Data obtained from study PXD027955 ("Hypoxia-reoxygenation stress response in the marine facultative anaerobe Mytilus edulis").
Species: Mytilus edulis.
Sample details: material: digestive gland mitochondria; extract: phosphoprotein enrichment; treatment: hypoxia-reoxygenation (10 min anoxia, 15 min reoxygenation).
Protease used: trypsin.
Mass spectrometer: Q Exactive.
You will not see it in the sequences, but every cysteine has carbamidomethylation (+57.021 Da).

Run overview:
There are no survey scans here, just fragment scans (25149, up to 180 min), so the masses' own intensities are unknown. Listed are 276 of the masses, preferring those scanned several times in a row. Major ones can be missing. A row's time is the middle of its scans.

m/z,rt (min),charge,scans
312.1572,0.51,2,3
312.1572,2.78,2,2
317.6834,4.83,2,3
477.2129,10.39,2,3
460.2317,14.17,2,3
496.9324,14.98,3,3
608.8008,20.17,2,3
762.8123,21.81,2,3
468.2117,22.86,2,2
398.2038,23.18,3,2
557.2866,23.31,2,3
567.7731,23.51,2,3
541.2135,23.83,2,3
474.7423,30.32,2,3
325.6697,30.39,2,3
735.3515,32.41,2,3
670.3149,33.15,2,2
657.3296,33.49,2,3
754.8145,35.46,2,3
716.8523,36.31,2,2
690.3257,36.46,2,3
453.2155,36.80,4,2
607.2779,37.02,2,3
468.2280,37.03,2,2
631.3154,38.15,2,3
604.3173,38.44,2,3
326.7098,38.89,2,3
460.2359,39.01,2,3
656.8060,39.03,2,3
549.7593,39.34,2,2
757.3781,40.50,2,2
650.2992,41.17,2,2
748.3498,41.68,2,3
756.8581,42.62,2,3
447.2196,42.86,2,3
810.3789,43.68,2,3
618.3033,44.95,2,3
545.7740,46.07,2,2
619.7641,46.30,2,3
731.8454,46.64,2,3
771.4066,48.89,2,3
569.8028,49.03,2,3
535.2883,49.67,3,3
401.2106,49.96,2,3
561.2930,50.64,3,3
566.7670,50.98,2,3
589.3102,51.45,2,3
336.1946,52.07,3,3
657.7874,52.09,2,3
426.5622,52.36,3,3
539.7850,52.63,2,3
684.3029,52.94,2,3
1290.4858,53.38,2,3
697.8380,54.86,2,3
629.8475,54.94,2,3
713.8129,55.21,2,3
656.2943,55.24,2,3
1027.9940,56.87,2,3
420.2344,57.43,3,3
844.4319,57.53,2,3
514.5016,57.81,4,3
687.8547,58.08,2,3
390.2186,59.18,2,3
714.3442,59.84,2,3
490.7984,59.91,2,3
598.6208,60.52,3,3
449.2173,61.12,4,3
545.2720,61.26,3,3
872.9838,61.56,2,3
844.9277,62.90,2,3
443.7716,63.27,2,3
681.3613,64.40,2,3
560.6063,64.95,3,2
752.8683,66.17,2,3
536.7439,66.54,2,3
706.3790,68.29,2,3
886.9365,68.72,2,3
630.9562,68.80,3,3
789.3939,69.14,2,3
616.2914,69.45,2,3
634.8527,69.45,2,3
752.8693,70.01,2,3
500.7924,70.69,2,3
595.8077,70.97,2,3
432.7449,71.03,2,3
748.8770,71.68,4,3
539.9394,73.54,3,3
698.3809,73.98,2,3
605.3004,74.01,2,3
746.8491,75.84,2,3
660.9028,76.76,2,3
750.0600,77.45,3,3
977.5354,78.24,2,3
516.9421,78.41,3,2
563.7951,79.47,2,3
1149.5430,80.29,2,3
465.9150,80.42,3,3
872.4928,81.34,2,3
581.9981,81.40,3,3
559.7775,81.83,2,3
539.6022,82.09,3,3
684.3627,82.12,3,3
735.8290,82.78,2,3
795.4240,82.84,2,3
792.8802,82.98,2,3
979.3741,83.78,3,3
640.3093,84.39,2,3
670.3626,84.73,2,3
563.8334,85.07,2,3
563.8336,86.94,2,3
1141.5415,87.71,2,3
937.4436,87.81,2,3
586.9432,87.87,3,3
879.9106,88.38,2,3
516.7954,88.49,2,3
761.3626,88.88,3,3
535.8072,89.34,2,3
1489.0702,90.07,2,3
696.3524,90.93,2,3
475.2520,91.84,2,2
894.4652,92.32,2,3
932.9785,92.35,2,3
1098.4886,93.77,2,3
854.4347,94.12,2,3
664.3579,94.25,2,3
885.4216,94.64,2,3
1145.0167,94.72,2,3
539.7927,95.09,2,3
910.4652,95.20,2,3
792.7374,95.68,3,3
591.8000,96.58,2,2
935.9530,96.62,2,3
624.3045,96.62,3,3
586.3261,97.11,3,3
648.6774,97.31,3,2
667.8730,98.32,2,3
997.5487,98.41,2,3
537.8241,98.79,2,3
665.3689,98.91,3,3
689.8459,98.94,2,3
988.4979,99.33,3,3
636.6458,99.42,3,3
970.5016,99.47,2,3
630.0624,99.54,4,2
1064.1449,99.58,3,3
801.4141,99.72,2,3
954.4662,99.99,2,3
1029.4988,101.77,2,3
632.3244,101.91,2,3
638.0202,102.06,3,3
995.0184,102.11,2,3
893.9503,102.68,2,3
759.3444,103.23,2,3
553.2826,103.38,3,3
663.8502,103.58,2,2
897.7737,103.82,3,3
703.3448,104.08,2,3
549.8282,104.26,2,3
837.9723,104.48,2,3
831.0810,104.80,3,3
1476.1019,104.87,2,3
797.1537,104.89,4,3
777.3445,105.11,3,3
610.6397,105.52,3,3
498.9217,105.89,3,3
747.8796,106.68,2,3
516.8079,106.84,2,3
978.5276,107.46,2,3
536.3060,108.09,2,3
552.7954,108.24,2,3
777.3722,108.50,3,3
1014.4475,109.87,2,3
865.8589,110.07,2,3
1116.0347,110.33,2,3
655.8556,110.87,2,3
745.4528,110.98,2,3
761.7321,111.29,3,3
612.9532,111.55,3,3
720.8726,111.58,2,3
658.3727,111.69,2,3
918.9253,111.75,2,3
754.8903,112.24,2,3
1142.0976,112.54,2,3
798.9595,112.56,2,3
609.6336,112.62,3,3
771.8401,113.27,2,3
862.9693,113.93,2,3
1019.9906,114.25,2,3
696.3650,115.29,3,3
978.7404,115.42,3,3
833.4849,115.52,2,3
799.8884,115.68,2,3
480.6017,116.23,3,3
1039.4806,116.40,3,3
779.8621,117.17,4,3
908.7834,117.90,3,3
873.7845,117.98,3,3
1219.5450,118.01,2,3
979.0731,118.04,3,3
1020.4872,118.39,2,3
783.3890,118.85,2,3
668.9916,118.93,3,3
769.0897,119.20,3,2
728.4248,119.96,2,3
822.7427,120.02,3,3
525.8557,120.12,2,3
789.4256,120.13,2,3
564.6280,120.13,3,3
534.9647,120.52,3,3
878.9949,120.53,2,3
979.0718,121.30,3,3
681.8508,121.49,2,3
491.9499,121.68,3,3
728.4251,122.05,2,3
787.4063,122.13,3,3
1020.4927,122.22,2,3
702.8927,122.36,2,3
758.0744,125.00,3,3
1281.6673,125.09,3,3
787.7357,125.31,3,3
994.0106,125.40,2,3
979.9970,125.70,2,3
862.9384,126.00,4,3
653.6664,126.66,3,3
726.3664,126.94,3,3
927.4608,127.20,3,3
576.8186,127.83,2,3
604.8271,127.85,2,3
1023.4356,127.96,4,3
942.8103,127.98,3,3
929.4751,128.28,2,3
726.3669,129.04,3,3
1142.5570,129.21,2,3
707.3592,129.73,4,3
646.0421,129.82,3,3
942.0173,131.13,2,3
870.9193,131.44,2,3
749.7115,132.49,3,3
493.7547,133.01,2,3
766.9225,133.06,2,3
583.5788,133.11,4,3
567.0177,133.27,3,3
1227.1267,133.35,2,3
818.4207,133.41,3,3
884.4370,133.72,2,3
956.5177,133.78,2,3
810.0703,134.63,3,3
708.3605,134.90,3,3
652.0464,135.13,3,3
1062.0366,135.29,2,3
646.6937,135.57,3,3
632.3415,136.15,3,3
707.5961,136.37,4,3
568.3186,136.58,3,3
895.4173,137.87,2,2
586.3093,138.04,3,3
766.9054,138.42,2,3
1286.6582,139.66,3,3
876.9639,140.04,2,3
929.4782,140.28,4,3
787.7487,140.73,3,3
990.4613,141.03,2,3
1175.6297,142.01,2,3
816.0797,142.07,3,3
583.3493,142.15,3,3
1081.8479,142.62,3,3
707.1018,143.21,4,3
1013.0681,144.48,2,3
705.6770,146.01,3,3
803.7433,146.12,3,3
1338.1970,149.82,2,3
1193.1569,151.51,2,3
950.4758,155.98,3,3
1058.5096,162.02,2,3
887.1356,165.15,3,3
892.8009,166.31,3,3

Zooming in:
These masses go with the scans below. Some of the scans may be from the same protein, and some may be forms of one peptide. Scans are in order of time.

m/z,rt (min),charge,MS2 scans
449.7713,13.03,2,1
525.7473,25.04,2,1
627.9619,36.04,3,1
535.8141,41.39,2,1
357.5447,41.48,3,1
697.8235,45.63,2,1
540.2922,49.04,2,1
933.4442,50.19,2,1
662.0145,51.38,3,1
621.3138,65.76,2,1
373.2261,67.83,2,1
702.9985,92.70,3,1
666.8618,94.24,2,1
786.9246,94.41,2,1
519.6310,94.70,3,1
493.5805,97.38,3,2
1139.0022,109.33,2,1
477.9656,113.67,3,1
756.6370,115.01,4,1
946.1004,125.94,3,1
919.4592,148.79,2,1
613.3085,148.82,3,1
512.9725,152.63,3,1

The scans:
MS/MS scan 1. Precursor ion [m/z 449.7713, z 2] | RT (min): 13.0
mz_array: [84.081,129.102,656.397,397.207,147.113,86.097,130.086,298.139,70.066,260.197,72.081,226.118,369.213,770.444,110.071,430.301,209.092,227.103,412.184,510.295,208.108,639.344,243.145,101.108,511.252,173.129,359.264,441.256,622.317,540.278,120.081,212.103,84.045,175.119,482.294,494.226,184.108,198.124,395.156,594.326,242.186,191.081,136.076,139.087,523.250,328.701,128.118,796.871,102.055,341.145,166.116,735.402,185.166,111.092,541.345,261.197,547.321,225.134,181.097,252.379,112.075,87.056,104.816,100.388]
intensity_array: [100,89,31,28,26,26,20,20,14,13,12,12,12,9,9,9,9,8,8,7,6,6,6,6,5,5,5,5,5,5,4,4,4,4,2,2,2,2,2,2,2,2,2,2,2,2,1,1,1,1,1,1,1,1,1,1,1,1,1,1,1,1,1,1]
Putative IDs: {"KNPEAVIK": "99%"}
From: non-specific serine/threonine protein kinase (MEDL_66138, A0A8S3VER9)
What each peak is:
70.07 imm P
72.08 imm V
84.05 imm E-H2O
84.08 imm K-NH3
86.10 imm L/I
87.06 imm N
101.11 a1
102.06 imm E
129.10 y1-H2O
130.09 y1-NH3
147.11 y1
225.13 b2-H2O
226.12 b2-NH3
242.19 y2-H2O
243.15 b2
260.20 y2
298.14 internal PEA
328.70 y6++
341.15 internal NPE
359.26 y3
397.21 internal PEAV
412.18 internal NPEA
430.30 y4
441.26 precursor-NH3++
510.30 internal PEAVI
523.25 b5-NH3
540.28 b5
622.32 b6-NH3
639.34 b6
656.40 y6
735.40 b7-NH3
770.44 y7

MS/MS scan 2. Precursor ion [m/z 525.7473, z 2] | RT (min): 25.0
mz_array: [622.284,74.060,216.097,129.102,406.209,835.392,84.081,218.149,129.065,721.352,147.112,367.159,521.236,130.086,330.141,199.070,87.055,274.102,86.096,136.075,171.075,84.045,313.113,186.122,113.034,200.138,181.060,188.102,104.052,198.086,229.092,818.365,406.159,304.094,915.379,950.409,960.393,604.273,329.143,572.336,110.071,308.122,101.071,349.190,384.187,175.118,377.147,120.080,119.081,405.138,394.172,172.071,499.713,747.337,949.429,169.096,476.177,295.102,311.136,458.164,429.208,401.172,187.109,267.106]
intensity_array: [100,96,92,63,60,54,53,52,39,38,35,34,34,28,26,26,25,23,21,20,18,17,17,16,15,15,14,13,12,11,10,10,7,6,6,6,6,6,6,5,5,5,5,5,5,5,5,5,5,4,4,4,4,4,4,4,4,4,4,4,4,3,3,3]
Putative IDs: {"TNNVTDGMAK": "99%"}
From: non-specific serine/threonine protein kinase (MEDL_66138, A0A8S3VER9)
What each peak is:
74.06 a1
84.08 imm K-NH3
87.06 imm N
104.05 imm M
129.10 y1-H2O
130.09 y1-NH3
147.11 y1
188.10 a2
198.09 b2-H2O
199.07 b2-NH3
200.14 y2-H2O
216.10 b2
218.15 y2
229.09 internal NN
274.10 internal TDG
304.09 internal DGM
313.11 b3-NH3
330.14 b3
349.19 y3
406.21 y4
429.21 b4
521.24 y5
604.27 y6-H2O
622.28 y6
721.35 y7
818.37 y8-NH3
835.39 y8
949.43 y9

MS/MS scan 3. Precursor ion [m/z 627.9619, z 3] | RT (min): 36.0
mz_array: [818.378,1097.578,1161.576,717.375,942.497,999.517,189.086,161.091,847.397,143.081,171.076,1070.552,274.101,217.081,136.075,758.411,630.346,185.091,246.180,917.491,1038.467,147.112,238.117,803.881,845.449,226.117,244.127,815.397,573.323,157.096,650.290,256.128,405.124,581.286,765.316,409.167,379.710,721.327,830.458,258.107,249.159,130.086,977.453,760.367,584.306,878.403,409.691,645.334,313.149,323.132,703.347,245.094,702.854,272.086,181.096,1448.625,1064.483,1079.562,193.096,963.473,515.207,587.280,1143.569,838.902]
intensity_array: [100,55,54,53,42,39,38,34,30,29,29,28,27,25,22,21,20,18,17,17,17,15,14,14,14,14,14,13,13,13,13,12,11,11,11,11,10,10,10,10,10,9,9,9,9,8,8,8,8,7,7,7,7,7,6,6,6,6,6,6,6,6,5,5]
Putative IDs: {"STSSDDKPM[Oxidation]SISGPTEVK": "99%"}
From: non-specific serine/threonine protein kinase (MEDL_66138, A0A8S3VER9)
What each peak is:
130.09 y1-NH3
147.11 y1
161.09 a2
171.08 b2-H2O
189.09 b2
238.12 internal GPT-H2O
246.18 y2
256.13 internal GPT
258.11 b3-H2O
405.12 internal SSDD
573.32 y5
630.35 y6
645.33 y12++
702.85 y13++
717.38 y7
760.37 y14++
803.88 y15++
815.40 y16-CH4SO++
830.46 y8
847.40 y16++
917.49 y9
1097.58 y11-CH4SO
1143.57 y11-H2O
1161.58 y11

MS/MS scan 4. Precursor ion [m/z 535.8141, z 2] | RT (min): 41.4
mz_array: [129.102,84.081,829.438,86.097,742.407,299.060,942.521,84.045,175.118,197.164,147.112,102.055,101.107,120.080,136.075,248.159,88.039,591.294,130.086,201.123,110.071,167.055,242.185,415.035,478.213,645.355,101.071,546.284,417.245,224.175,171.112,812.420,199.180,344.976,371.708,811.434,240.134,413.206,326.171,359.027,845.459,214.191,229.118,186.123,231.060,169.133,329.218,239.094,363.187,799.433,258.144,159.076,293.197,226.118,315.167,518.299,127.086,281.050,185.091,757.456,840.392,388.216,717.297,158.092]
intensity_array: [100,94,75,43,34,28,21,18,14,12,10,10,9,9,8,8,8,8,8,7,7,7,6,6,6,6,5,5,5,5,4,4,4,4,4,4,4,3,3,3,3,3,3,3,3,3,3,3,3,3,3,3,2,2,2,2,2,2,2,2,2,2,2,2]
Putative IDs: {"KISPVELER": "99%"}
From: PMPCB (MEDL_52818, A0A8S3U3K4)
What each peak is:
84.05 imm E-H2O
84.08 imm K-NH3
86.10 imm L/I
101.11 a1
102.06 imm E
158.09 y1-NH3
175.12 y1
214.19 a2
224.18 b2-H2O
242.19 b2
326.17 internal PVE
329.22 b3
371.71 y6++
417.25 y3
546.28 y4
645.36 y5
742.41 y6
811.43 y7-H2O
812.42 y7-NH3
829.44 y7
942.52 y8

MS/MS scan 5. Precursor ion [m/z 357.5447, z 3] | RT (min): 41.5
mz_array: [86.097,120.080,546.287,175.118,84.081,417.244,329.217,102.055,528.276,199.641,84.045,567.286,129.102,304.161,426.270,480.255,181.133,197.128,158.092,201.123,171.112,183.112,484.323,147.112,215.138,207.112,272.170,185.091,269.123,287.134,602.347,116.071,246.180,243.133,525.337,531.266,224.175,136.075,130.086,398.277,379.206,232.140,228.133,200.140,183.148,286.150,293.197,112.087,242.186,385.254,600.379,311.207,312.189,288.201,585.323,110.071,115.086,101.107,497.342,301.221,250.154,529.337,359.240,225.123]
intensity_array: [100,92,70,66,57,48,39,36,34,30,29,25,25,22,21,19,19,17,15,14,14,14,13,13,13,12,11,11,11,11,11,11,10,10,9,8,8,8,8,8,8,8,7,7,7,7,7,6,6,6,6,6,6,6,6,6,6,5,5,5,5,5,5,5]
Same neutral mass as scan 4, at another charge and at about the same time. Recurring here: that scan's b2, b3, y1, y3 and y4.
Putative IDs: {"KISPVELER": "99%"}
From: PMPCB (MEDL_52818, A0A8S3U3K4)
What each peak is:
84.05 imm E-H2O
84.08 imm K-NH3
86.10 imm L/I
101.11 a1
102.06 imm E
112.09 imm R-NH3
158.09 y1-NH3
175.12 y1
183.11 internal IS-H2O
185.09 internal SP
197.13 internal PV
201.12 internal IS
215.14 internal EL-CO
224.18 b2-H2O
225.12 internal EL-H2O
242.19 b2
243.13 internal EL
286.15 y2-H2O
287.13 y2-NH3
301.22 a3
304.16 y2
311.21 b3-H2O
312.19 b3-NH3
329.22 b3
398.28 a4
417.24 y3
426.27 b4
497.34 a5
525.34 b5
528.28 y4-H2O
546.29 y4

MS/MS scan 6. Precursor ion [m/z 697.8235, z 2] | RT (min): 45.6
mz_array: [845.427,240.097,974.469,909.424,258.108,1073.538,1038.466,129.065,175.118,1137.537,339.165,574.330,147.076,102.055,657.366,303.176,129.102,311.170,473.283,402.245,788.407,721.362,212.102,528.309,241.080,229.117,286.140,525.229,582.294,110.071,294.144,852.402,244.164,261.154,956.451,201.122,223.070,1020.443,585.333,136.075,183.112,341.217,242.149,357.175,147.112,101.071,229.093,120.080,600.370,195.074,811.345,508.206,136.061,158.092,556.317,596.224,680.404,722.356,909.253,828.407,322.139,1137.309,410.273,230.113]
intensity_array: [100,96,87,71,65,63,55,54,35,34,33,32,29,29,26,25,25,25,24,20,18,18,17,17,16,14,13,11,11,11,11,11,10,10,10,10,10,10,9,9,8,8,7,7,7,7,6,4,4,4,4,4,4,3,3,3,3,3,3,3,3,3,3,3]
Putative IDs: {"EQVEGMM[Oxidation]TAVQR": "98%"}
From: PMPCB (MEDL_52818, A0A8S3U3K4)
What each peak is:
101.07 imm Q
102.06 a1
158.09 y1-NH3
175.12 y1
201.12 internal VE-CO
229.12 internal VE
230.11 a2
240.10 b2-H2O
241.08 b2-NH3
258.11 b2
286.14 internal VEG
303.18 y2
339.17 b3-H2O
357.18 b3
402.25 y3
473.28 y4
525.23 b5-H2O
556.32 y5-H2O
574.33 y5
657.37 y6-CH4SO
721.36 y6
788.41 y7-CH4SO
845.43 y8-CH4SO
852.40 y7
909.42 y8
974.47 y9-CH4SO
1038.47 y9
1073.54 y10-CH4SO
1137.54 y10

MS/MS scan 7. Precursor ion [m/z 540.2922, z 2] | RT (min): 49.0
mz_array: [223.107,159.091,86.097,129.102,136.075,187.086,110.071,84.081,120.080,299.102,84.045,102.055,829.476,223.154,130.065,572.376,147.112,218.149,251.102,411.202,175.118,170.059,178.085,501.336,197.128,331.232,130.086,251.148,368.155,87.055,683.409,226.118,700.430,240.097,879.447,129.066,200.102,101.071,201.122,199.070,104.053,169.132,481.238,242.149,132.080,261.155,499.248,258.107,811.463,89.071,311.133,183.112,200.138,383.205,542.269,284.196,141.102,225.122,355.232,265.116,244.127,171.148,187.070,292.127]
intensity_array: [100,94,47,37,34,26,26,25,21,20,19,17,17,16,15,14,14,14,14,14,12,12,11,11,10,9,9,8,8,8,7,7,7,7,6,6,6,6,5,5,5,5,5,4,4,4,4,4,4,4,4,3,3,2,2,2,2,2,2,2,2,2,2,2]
Putative IDs: {"SYEQAGLIAK": "99%"}
From: Gamma-soluble NSF attachment protein (MEDL_6358, A0A8S3QAW8)
What each peak is:
84.05 imm E-H2O
84.08 imm K-NH3
86.10 imm L/I
101.07 imm Q
102.06 imm E
129.10 y1-H2O
130.09 y1-NH3
136.08 imm Y
147.11 y1
200.14 y2-H2O
201.12 y2-NH3
218.15 y2
223.11 a2
242.15 internal AGL
251.10 b2
284.20 internal GLI
331.23 y3
355.23 internal AGLI
501.34 y5
572.38 y6
683.41 y7-NH3
700.43 y7
811.46 y8-H2O
829.48 y8

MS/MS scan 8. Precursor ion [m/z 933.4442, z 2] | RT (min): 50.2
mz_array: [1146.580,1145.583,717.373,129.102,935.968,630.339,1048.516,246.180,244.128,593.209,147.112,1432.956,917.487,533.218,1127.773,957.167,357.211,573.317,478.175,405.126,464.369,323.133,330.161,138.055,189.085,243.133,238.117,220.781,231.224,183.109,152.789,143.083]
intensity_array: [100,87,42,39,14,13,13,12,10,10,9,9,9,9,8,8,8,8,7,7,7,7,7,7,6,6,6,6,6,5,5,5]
Against scan 3, this peptide measures about 15.99 Da lighter. Shared peaks include that scan's b2, y1, y2, y5, y6, y7 and y9. Moved by the same mass: that scan's y11 to 1145.58.
Putative IDs: {"STSSDDKPMSISGPTEVK": "99%"}
From: non-specific serine/threonine protein kinase (MEDL_66138, A0A8S3VER9)
What each peak is:
129.10 y1-H2O
147.11 y1
189.09 b2
244.13 internal DK
246.18 y2
330.16 internal TEV
357.21 y3-H2O
478.18 b5
573.32 y5
593.21 b6
630.34 y6
717.37 y7
917.49 y9
1048.52 y10
1145.58 y11
1146.58 y11 13C

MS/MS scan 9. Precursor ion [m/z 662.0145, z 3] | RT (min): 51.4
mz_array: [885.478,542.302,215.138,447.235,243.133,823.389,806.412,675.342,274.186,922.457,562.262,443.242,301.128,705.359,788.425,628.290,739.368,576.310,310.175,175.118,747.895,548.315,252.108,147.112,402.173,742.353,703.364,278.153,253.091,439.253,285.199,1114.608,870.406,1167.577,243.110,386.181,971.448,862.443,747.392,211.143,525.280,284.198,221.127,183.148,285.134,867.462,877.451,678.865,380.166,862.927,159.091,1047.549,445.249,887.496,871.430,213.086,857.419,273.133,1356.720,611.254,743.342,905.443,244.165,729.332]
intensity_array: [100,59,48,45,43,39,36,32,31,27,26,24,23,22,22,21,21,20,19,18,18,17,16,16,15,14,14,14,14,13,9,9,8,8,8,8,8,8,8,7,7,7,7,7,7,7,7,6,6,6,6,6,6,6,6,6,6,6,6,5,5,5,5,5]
Putative IDs: {"LETFHNQTKPLIDHYK": "99%"}
From: adenylate kinase (MEDL_5141, A0A8S3Q6C8)
What each peak is:
147.11 y1
183.15 internal PL-CO
211.14 internal PL
215.14 a2
243.11 internal NQ
243.13 b2
252.11 internal HN
253.09 internal DH
273.13 internal HY-CO
285.13 internal FH
301.13 internal HY
310.18 y2
380.17 internal HNQ
386.18 internal TFH
439.25 internal PLID
443.24 y7++
447.24 y3
562.26 y4
576.31 internal PLIDH
675.34 y5
678.87 y11++
739.37 internal PLIDHY
742.35 b6
747.39 y12++
788.43 y6
862.44 y14-H2O++
867.46 y7-H2O
870.41 b7
885.48 y7
971.45 b8
1356.72 y11

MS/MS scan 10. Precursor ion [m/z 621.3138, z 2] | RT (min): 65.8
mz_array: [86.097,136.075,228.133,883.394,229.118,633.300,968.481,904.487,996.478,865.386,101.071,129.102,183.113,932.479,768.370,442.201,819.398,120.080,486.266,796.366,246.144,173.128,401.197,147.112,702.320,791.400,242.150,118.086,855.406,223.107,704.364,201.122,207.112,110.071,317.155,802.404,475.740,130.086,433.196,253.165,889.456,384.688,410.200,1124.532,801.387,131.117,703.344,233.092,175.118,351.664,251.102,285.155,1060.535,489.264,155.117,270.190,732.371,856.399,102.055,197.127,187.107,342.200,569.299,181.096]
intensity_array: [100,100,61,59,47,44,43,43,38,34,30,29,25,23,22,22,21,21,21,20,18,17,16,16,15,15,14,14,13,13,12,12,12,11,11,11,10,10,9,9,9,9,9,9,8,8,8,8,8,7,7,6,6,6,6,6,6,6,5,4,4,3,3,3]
Putative IDs: {"LRSEM[Oxidation]YSLQV": "99%"}
From: PMPCB (MEDL_52818, A0A8S3U3K4)
What each peak is:
86.10 imm L/I
101.07 imm Q
102.06 imm E
118.09 y1
136.08 imm Y
173.13 internal SL-CO
183.11 internal SL-H2O
201.12 internal SL
223.11 internal YS-CO
228.13 y2-H2O
229.12 y2-NH3
233.09 internal YS-H2O
242.15 internal LQ
246.14 y2
251.10 internal YS
253.17 b2-NH3
270.19 b2
317.16 b5++
342.20 y3-NH3
433.20 b7-H2O++
442.20 b7++
486.27 b4
569.30 b5-CH4SO
633.30 b5
768.37 a6
796.37 b6
819.40 b7-CH4SO
855.41 a7
865.39 b7-H2O
883.39 b7
932.48 b8-CH4SO
968.48 a8
996.48 b8
1060.54 b9-CH4SO
1124.53 b9

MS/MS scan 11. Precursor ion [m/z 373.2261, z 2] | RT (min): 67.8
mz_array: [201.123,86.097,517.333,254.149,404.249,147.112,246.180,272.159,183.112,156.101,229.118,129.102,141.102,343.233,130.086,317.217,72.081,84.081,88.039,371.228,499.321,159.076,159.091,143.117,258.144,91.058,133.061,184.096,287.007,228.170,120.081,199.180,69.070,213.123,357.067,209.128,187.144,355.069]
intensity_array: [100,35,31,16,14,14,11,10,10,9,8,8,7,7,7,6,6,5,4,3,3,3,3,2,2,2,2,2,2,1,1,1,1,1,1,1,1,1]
Putative IDs: {"IDIGSIK": "45%", "other": "55%"}
What each peak is:
84.08 imm K-NH3
86.10 imm L/I
88.04 imm D
129.10 y1-H2O
130.09 y1-NH3
147.11 y1
201.12 a2
229.12 b2
258.14 internal IGS
371.23 internal IGSI
404.25 y4
499.32 y5-H2O
517.33 y5

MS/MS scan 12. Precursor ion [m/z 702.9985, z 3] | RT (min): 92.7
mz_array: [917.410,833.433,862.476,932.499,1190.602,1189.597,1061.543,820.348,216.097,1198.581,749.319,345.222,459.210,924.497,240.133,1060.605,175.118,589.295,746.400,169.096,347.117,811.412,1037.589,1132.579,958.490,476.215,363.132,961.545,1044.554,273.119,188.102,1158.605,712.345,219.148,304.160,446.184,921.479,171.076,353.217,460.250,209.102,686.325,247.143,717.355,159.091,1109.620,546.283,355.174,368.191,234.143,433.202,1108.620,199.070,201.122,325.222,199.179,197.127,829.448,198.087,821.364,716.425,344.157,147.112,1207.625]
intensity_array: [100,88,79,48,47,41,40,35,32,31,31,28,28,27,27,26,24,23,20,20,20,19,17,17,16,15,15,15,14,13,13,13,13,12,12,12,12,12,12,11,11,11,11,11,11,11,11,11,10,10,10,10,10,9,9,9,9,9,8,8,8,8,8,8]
Putative IDs: {"TNM[Oxidation]LLQLDGSTPACEDIGR": "99%"}
From: PMPCB (MEDL_52818, A0A8S3U3K4)
What each peak is:
175.12 y1
188.10 a2
198.09 b2-H2O
199.07 b2-NH3
216.10 b2
345.22 y3
363.13 b3
459.21 y8++
460.25 y4
476.22 b4
589.30 b5
717.36 b6
749.32 y6
820.35 y7
917.41 y8

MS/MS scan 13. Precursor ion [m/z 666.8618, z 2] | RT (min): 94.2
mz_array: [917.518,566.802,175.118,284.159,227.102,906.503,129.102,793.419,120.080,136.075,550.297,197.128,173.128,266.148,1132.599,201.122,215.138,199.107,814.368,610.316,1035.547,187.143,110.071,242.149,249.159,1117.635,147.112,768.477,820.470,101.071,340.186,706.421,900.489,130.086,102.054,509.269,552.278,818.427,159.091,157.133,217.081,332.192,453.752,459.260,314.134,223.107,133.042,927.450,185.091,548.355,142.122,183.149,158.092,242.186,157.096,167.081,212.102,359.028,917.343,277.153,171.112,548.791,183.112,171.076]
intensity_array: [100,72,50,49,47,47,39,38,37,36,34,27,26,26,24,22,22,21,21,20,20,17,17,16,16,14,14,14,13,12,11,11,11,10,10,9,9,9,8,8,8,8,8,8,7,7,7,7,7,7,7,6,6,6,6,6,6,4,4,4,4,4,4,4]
Putative IDs: {"LSPELKDFLDR": "99%"}
From: non-specific serine/threonine protein kinase (MEDL_66138, A0A8S3VER9)
What each peak is:
102.05 imm E
120.08 imm F
158.09 y1-NH3
173.13 a2
175.12 y1
183.11 b2-H2O
201.12 b2
314.13 internal SPE
340.19 internal PEL
453.75 y7++
509.27 y8-H2O++
550.30 y4
566.80 y9++
610.32 y10++
793.42 y6
906.50 y7
1035.55 y8
1132.60 y9

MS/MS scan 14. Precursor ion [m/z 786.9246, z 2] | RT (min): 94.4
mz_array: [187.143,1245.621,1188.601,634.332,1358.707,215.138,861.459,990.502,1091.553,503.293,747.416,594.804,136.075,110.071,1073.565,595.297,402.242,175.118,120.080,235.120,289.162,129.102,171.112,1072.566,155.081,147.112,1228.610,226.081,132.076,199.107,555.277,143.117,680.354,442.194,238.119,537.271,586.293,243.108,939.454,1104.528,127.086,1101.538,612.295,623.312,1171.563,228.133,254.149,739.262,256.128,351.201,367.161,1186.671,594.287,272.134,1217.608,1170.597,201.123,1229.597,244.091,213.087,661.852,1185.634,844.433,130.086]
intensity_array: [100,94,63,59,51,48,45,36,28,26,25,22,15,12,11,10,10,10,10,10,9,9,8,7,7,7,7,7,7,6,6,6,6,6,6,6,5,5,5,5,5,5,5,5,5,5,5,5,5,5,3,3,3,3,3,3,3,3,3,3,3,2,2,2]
Putative IDs: {"TILGPTENIMTINR": "99%"}
From: PMPCB (MEDL_52818, A0A8S3U3K4)
What each peak is:
127.09 internal GP-CO
143.12 internal LG-CO
155.08 internal GP
171.11 internal LG
175.12 y1
187.14 a2
199.11 internal PT
215.14 b2
226.08 internal EN-H2O
228.13 internal NI
238.12 internal GPT-H2O
244.09 internal EN
256.13 internal GPT
272.13 y2-NH3
289.16 y2
402.24 y3
442.19 internal PTEN
503.29 y4
537.27 y9-H2O++
555.28 internal PTENI
586.29 y10-NH3++
594.80 y10++
623.31 y11++
634.33 y5
747.42 y6
844.43 y7-NH3
861.46 y7
990.50 y8
1091.55 y9
1170.60 y10-H2O
1188.60 y10
1245.62 y11
1358.71 y12

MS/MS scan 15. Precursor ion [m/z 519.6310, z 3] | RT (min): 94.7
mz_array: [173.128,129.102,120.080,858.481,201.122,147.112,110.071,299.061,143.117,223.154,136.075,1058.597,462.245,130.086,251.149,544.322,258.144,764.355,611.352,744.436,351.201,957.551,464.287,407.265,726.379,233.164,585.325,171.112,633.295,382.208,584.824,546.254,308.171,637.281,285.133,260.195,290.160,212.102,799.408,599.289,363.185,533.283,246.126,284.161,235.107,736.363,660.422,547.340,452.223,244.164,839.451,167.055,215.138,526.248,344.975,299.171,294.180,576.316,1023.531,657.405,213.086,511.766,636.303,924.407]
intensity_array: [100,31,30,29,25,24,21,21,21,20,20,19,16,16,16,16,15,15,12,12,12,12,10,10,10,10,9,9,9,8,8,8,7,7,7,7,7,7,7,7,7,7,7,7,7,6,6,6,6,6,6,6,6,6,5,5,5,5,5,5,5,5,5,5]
Putative IDs: {"SLGLQTVNSLHFLK": "99%"}
From: Ubiquinone biosynthesis monooxygenase COQ6, mitochondrial (MEDL_843, A0A8S3PNP3)
What each peak is:
110.07 imm H
120.08 imm F
129.10 y1-H2O
130.09 y1-NH3
143.12 internal LG-CO
147.11 y1
171.11 internal LG
173.13 a2
201.12 b2
223.15 internal LH-CO
251.15 internal LH
258.14 b3
260.20 y2
285.13 internal HF
299.17 internal GLQ
407.27 y3
452.22 internal NSLH
544.32 y4
584.82 y10-H2O++
585.33 y10-H2O++ 13C
657.41 y5
744.44 y6
858.48 y7
957.55 y8
1058.60 y9

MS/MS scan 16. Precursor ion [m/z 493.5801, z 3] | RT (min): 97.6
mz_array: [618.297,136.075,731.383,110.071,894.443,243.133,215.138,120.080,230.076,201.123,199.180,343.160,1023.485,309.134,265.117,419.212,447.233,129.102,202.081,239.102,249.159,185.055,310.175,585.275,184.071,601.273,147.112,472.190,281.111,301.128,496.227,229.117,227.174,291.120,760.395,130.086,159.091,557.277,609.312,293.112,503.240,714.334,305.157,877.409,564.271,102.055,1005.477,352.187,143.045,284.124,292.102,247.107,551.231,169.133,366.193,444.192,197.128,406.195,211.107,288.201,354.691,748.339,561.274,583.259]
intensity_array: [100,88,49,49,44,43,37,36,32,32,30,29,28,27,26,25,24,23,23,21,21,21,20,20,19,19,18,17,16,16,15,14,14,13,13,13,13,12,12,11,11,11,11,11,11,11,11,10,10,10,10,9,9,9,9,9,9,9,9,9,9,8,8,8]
Putative IDs: {"NDLLEYIGNHYK": "99%"}
From: PMPCB (MEDL_52818, A0A8S3U3K4)
What each peak is:
102.06 imm E
110.07 imm H
129.10 y1-H2O
130.09 y1-NH3
136.08 imm Y
147.11 y1
199.18 internal LL-CO
201.12 internal DL-CO
202.08 a2
215.14 internal LE-CO
227.17 internal LL
229.12 internal DL
230.08 b2
243.13 internal LE
265.12 internal EY-CO
293.11 internal EY
301.13 internal HY
310.18 y2
343.16 b3
366.19 y6++
406.20 internal LEY
447.23 y3
472.19 internal GNHY
503.24 y8-H2O++
561.27 y4
585.28 b10++
601.27 y5-NH3
618.30 y5
731.38 y6
877.41 y7-NH3
894.44 y7
1005.48 y8-H2O
1023.49 y8

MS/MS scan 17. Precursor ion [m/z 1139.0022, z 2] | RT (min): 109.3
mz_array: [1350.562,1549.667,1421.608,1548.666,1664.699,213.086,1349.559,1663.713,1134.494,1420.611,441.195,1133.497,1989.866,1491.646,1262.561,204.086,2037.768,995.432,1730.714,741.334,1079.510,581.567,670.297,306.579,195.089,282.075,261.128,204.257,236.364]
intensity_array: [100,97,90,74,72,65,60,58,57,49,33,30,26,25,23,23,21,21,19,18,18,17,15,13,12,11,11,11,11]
Putative IDs: {"WTPDLDGAASEYTQAATCYR with an M+1 precursor": "90%"}
From: Gamma-soluble NSF attachment protein (MEDL_6358, A0A8S3QAW8)
What each peak is:
441.20 internal PDLD
670.30 y5
741.33 y6
1133.50 y9
1134.49 y9 13C
1262.56 y10
1349.56 y11
1350.56 y11 13C
1420.61 y12
1421.61 y12 13C
1491.65 y13
1548.67 y14
1549.67 y14 13C
1663.71 y15

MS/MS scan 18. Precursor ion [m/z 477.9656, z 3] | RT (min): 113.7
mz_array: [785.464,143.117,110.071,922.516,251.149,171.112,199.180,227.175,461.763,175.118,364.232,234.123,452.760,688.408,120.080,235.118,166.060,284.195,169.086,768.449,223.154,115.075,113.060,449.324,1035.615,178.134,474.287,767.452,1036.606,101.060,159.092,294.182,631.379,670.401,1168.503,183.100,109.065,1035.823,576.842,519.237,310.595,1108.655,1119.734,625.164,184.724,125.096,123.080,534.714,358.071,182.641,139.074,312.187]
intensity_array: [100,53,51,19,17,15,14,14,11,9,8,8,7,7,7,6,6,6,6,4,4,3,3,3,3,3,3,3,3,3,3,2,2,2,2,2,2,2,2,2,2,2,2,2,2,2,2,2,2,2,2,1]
Putative IDs: {"GLLLIHPTLWLR": "99%"}
From: SLC44A2_4_5 (MEDL_48763, A0A8S3U6C4)
What each peak is:
110.07 imm H
143.12 a2
159.09 imm W
171.11 b2
175.12 y1
199.18 internal LL-CO
223.15 internal IH-CO
227.18 internal LL
235.12 internal HP
251.15 internal IH
284.20 b3
294.18 y4++
364.23 internal LIH
452.76 y7-H2O++
461.76 y7++
474.29 y3
670.40 y5-H2O
688.41 y5
767.45 y6-H2O
768.45 y6-NH3
785.46 y6
922.52 y7
1035.62 y8

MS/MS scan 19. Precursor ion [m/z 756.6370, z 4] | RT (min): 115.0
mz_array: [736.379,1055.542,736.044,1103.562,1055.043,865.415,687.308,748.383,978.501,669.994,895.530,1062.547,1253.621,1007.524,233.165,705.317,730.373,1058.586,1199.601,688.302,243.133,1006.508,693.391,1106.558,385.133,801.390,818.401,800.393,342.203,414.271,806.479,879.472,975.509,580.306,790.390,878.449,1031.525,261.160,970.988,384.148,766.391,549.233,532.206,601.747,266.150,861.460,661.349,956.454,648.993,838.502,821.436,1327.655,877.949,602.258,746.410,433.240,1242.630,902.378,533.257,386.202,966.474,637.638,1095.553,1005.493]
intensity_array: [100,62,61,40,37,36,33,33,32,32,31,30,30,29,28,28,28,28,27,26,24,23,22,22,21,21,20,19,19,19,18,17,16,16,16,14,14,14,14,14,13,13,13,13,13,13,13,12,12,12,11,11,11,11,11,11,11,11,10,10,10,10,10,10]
Putative IDs: {"QTGDFVGLPPAWNSLLQHSNISKEEQK": "99%"}
From: non-specific serine/threonine protein kinase (MEDL_66138, A0A8S3VER9)
What each peak is:
266.15 internal PPA
384.15 b4-H2O
385.13 b4-NH3
386.20 y3-H2O
532.21 b5-NH3
533.26 y4
549.23 b5
661.35 y5
687.31 b7-H2O
688.30 b7-NH3
705.32 b7
730.37 y6-H2O
736.04 y19+++
736.38 y19+++ 13C
748.38 y6
800.39 b8-H2O
801.39 b8-NH3
818.40 b8
861.46 y7
877.95 y15++
878.45 y15++ 13C
970.99 y16++
975.51 y8
1006.51 y17++
1055.04 y18++
1055.54 y18++ 13C
1062.55 y9
1103.56 y19++
1199.60 y10
1327.66 y11

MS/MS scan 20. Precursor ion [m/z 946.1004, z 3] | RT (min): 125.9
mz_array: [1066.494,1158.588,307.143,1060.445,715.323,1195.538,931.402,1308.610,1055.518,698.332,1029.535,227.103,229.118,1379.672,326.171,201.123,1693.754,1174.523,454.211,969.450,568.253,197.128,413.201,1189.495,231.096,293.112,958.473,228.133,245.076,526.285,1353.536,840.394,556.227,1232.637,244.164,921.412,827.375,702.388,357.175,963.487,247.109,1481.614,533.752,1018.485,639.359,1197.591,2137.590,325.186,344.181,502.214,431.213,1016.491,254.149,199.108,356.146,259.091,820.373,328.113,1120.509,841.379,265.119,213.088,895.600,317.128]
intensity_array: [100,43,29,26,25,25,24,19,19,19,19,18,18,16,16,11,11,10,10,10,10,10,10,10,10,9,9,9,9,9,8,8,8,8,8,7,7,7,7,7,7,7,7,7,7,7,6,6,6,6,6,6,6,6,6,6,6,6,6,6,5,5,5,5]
Putative IDs: {"SITELLKEDEPVEYEESEFNFCK with an M+1 precursor": "99%"}
From: PPP1R3 (MEDL_40199, A0A8S3TDC3)
What each peak is:
201.12 b2
307.14 y2
326.17 internal EPV
344.18 internal ITE
413.20 b4-H2O
431.21 b4
454.21 y3
502.21 internal KEDE
526.29 b5-H2O
568.25 y4
715.32 y5
931.40 y7
1029.54 b9
1060.45 y8
1158.59 b10
1189.50 y9

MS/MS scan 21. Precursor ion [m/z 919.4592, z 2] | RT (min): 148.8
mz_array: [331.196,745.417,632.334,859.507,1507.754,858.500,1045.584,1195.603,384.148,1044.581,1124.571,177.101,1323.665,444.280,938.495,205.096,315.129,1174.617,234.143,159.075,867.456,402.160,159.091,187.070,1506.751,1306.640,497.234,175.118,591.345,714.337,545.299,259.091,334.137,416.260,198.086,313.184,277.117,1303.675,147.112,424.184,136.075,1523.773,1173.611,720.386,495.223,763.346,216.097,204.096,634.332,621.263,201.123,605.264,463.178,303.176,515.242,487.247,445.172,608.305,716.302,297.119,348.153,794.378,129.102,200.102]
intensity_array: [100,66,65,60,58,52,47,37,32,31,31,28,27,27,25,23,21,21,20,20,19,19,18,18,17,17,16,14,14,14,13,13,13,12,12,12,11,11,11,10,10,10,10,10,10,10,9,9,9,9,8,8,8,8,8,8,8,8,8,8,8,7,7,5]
Putative IDs: {"DAQSLQAWAFEFLPSK": "99%"}
From: DnaJ homolog subfamily C member 10 (MEDL_29677, A0A8S3S284)
What each peak is:
129.10 y1-H2O
147.11 y1
159.08 a2
159.09 imm W
187.07 b2
198.09 internal QS-H2O
200.10 internal AQ
201.12 internal SL
216.10 internal QS
234.14 y2
277.12 internal FE
297.12 b3-H2O
313.18 y3-H2O
315.13 b3
331.20 y3
348.15 internal AFE
384.15 b4-H2O
402.16 b4
424.18 internal FEF
444.28 y4
487.25 a5
495.22 internal AFEF
497.23 b5-H2O
515.24 b5
591.35 y5
714.34 b7
720.39 y6
867.46 y7
938.50 y8
1124.57 y9
1195.60 y10
1306.64 y11-NH3
1323.67 y11
1506.75 y13-NH3
1523.77 y13

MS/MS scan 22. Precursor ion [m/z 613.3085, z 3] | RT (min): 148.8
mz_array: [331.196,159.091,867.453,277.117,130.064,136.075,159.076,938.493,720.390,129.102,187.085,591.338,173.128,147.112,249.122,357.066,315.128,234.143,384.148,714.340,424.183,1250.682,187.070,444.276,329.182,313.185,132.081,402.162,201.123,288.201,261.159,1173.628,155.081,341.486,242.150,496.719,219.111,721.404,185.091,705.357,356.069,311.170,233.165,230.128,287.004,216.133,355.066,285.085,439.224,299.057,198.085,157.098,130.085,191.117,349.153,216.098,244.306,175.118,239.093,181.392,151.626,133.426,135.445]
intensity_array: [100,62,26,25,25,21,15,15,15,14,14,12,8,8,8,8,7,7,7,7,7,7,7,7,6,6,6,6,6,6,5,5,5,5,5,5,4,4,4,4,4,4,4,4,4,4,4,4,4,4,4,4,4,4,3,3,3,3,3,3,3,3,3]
The same neutral mass as scan 21, at another charge and at about the same time. The peaks in common include scan 21's b7, y1, y2, y3, y4, y6, y7 and y8.
Putative IDs: {"DAQSLQAWAFEFLPSK": "99%"}
From: DnaJ homolog subfamily C member 10 (MEDL_29677, A0A8S3S284)
What each peak is:
129.10 y1-H2O
130.09 y1-NH3
147.11 y1
157.10 y3-H2O++
159.08 a2
159.09 imm W
173.13 internal SL-CO
185.09 internal PS
187.07 b2
191.12 internal AF-CO
198.09 internal QS-H2O
201.12 internal SL
216.10 internal QS
216.13 y2-H2O
219.11 internal AF
233.17 internal FL-CO
234.14 y2
242.15 internal LQ
249.12 internal FE-CO
261.16 internal FL
277.12 internal FE
311.17 internal QSL-H2O
313.19 y3-H2O
315.13 b3
329.18 internal QSL
331.20 y3
384.15 b4-H2O
402.16 b4
424.18 internal FEF
444.28 y4
714.34 b7
720.39 y6
867.45 y7
938.49 y8

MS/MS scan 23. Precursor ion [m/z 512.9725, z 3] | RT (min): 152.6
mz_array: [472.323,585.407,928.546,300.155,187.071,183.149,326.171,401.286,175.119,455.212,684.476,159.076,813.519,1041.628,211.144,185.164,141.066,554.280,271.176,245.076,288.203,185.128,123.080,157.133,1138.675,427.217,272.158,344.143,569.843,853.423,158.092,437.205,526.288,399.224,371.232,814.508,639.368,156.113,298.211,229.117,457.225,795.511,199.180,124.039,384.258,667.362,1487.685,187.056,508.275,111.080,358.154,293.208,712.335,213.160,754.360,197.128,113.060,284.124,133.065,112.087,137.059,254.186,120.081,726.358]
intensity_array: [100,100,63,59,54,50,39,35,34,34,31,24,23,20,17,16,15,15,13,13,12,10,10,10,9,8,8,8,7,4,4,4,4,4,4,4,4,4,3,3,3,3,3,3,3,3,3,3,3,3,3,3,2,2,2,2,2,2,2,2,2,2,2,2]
Putative IDs: {"GELVPLDEVLALLR": "99%"}
From: adenylate kinase (MEDL_5141, A0A8S3Q6C8)
What each peak is:
112.09 imm R-NH3
157.13 internal LA-CO
158.09 y1-NH3
159.08 a2
175.12 y1
183.15 internal PL-CO
185.13 internal LA
185.16 internal LV-CO
187.07 b2
197.13 internal VP
211.14 internal PL
213.16 internal LV
229.12 internal LD
245.08 internal DE
271.18 y2-NH3
272.16 a3
288.20 y2
293.21 y5++
298.21 internal LAL
300.16 b3
326.17 internal PLD
344.14 internal DEV
384.26 y3-NH3
399.22 b4
401.29 y3
455.21 internal PLDE
457.23 internal LDEV
472.32 y4
554.28 internal PLDEV
569.84 y10++
585.41 y5
667.36 internal PLDEVL
684.48 y6
795.51 y7-H2O
813.52 y7
853.42 b8
928.55 y8
1041.63 y9
1138.68 y10

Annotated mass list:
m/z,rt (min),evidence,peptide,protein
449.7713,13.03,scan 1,KNPEAVIK,non-specific serine/threonine protein kinase (A0A8S3VER9)
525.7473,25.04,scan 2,TNNVTDGMAK,non-specific serine/threonine protein kinase (A0A8S3VER9)
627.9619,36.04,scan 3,STSSDDKPM[Oxidation]SISGPTEVK,non-specific serine/threonine protein kinase (A0A8S3VER9)
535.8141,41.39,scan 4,KISPVELER,PMPCB (A0A8S3U3K4)
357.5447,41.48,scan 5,KISPVELER,PMPCB (A0A8S3U3K4)
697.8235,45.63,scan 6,EQVEGMM[Oxidation]TAVQR,PMPCB (A0A8S3U3K4)
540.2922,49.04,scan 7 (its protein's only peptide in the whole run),SYEQAGLIAK,Gamma-soluble NSF attachment protein (A0A8S3QAW8) (rests on one peptide)
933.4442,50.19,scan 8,STSSDDKPMSISGPTEVK,non-specific serine/threonine protein kinase (A0A8S3VER9)
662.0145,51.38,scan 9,LETFHNQTKPLIDHYK,adenylate kinase (A0A8S3Q6C8)
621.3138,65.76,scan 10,LRSEM[Oxidation]YSLQV,PMPCB (A0A8S3U3K4)
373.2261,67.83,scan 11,IDIGSIK (only a guess),-
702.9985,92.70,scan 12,TNM[Oxidation]LLQLDGSTPACEDIGR,PMPCB (A0A8S3U3K4)
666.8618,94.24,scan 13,LSPELKDFLDR,non-specific serine/threonine protein kinase (A0A8S3VER9)
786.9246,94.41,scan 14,TILGPTENIMTINR,PMPCB (A0A8S3U3K4)
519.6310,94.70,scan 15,SLGLQTVNSLHFLK,"Ubiquinone biosynthesis monooxygenase COQ6, mitochondrial (A0A8S3PNP3)"
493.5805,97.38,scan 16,NDLLEYIGNHYK,PMPCB (A0A8S3U3K4)
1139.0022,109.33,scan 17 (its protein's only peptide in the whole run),WTPDLDGAASEYTQAATCYR with an M+1 precursor,Gamma-soluble NSF attachment protein (A0A8S3QAW8) (rests on one peptide)
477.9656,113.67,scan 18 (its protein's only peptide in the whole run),GLLLIHPTLWLR,SLC44A2_4_5 (A0A8S3U6C4) (rests on one peptide)
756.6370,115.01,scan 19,QTGDFVGLPPAWNSLLQHSNISKEEQK,non-specific serine/threonine protein kinase (A0A8S3VER9)
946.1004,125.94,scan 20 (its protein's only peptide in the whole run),SITELLKEDEPVEYEESEFNFCK with an M+1 precursor,PPP1R3 (A0A8S3TDC3) (rests on one peptide)
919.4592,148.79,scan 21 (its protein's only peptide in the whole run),DAQSLQAWAFEFLPSK,DnaJ homolog subfamily C member 10 (A0A8S3S284) (rests on one peptide)
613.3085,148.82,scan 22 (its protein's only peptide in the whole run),DAQSLQAWAFEFLPSK,DnaJ homolog subfamily C member 10 (A0A8S3S284) (rests on one peptide)
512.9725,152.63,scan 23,GELVPLDEVLALLR,adenylate kinase (A0A8S3Q6C8)

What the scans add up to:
- Scans 1, 2, 3, 8, 13 and 19: 5 peptides of non-specific serine/threonine protein kinase (MEDL_66138, A0A8S3VER9). These scans cover residues 23-40, 50-84, 163-172 and 443-453 of its 496 residues.
- Scans 4, 5, 6, 10, 12, 14 and 16: 6 peptides of PMPCB (MEDL_52818, A0A8S3U3K4). These scans cover residues 197-222, 345-356, 365-373, 380-398 and 454-463 of its 463 residues.
- Scans 7 and 17: 2 peptides of Gamma-soluble NSF attachment protein (MEDL_6358, A0A8S3QAW8). These scans cover residues 56-75 and 106-115 of its 340 residues.
- Scans 9 and 23: 2 peptides of adenylate kinase (MEDL_5141, A0A8S3Q6C8). These scans cover residues 322-335 and 409-424 of its 452 residues.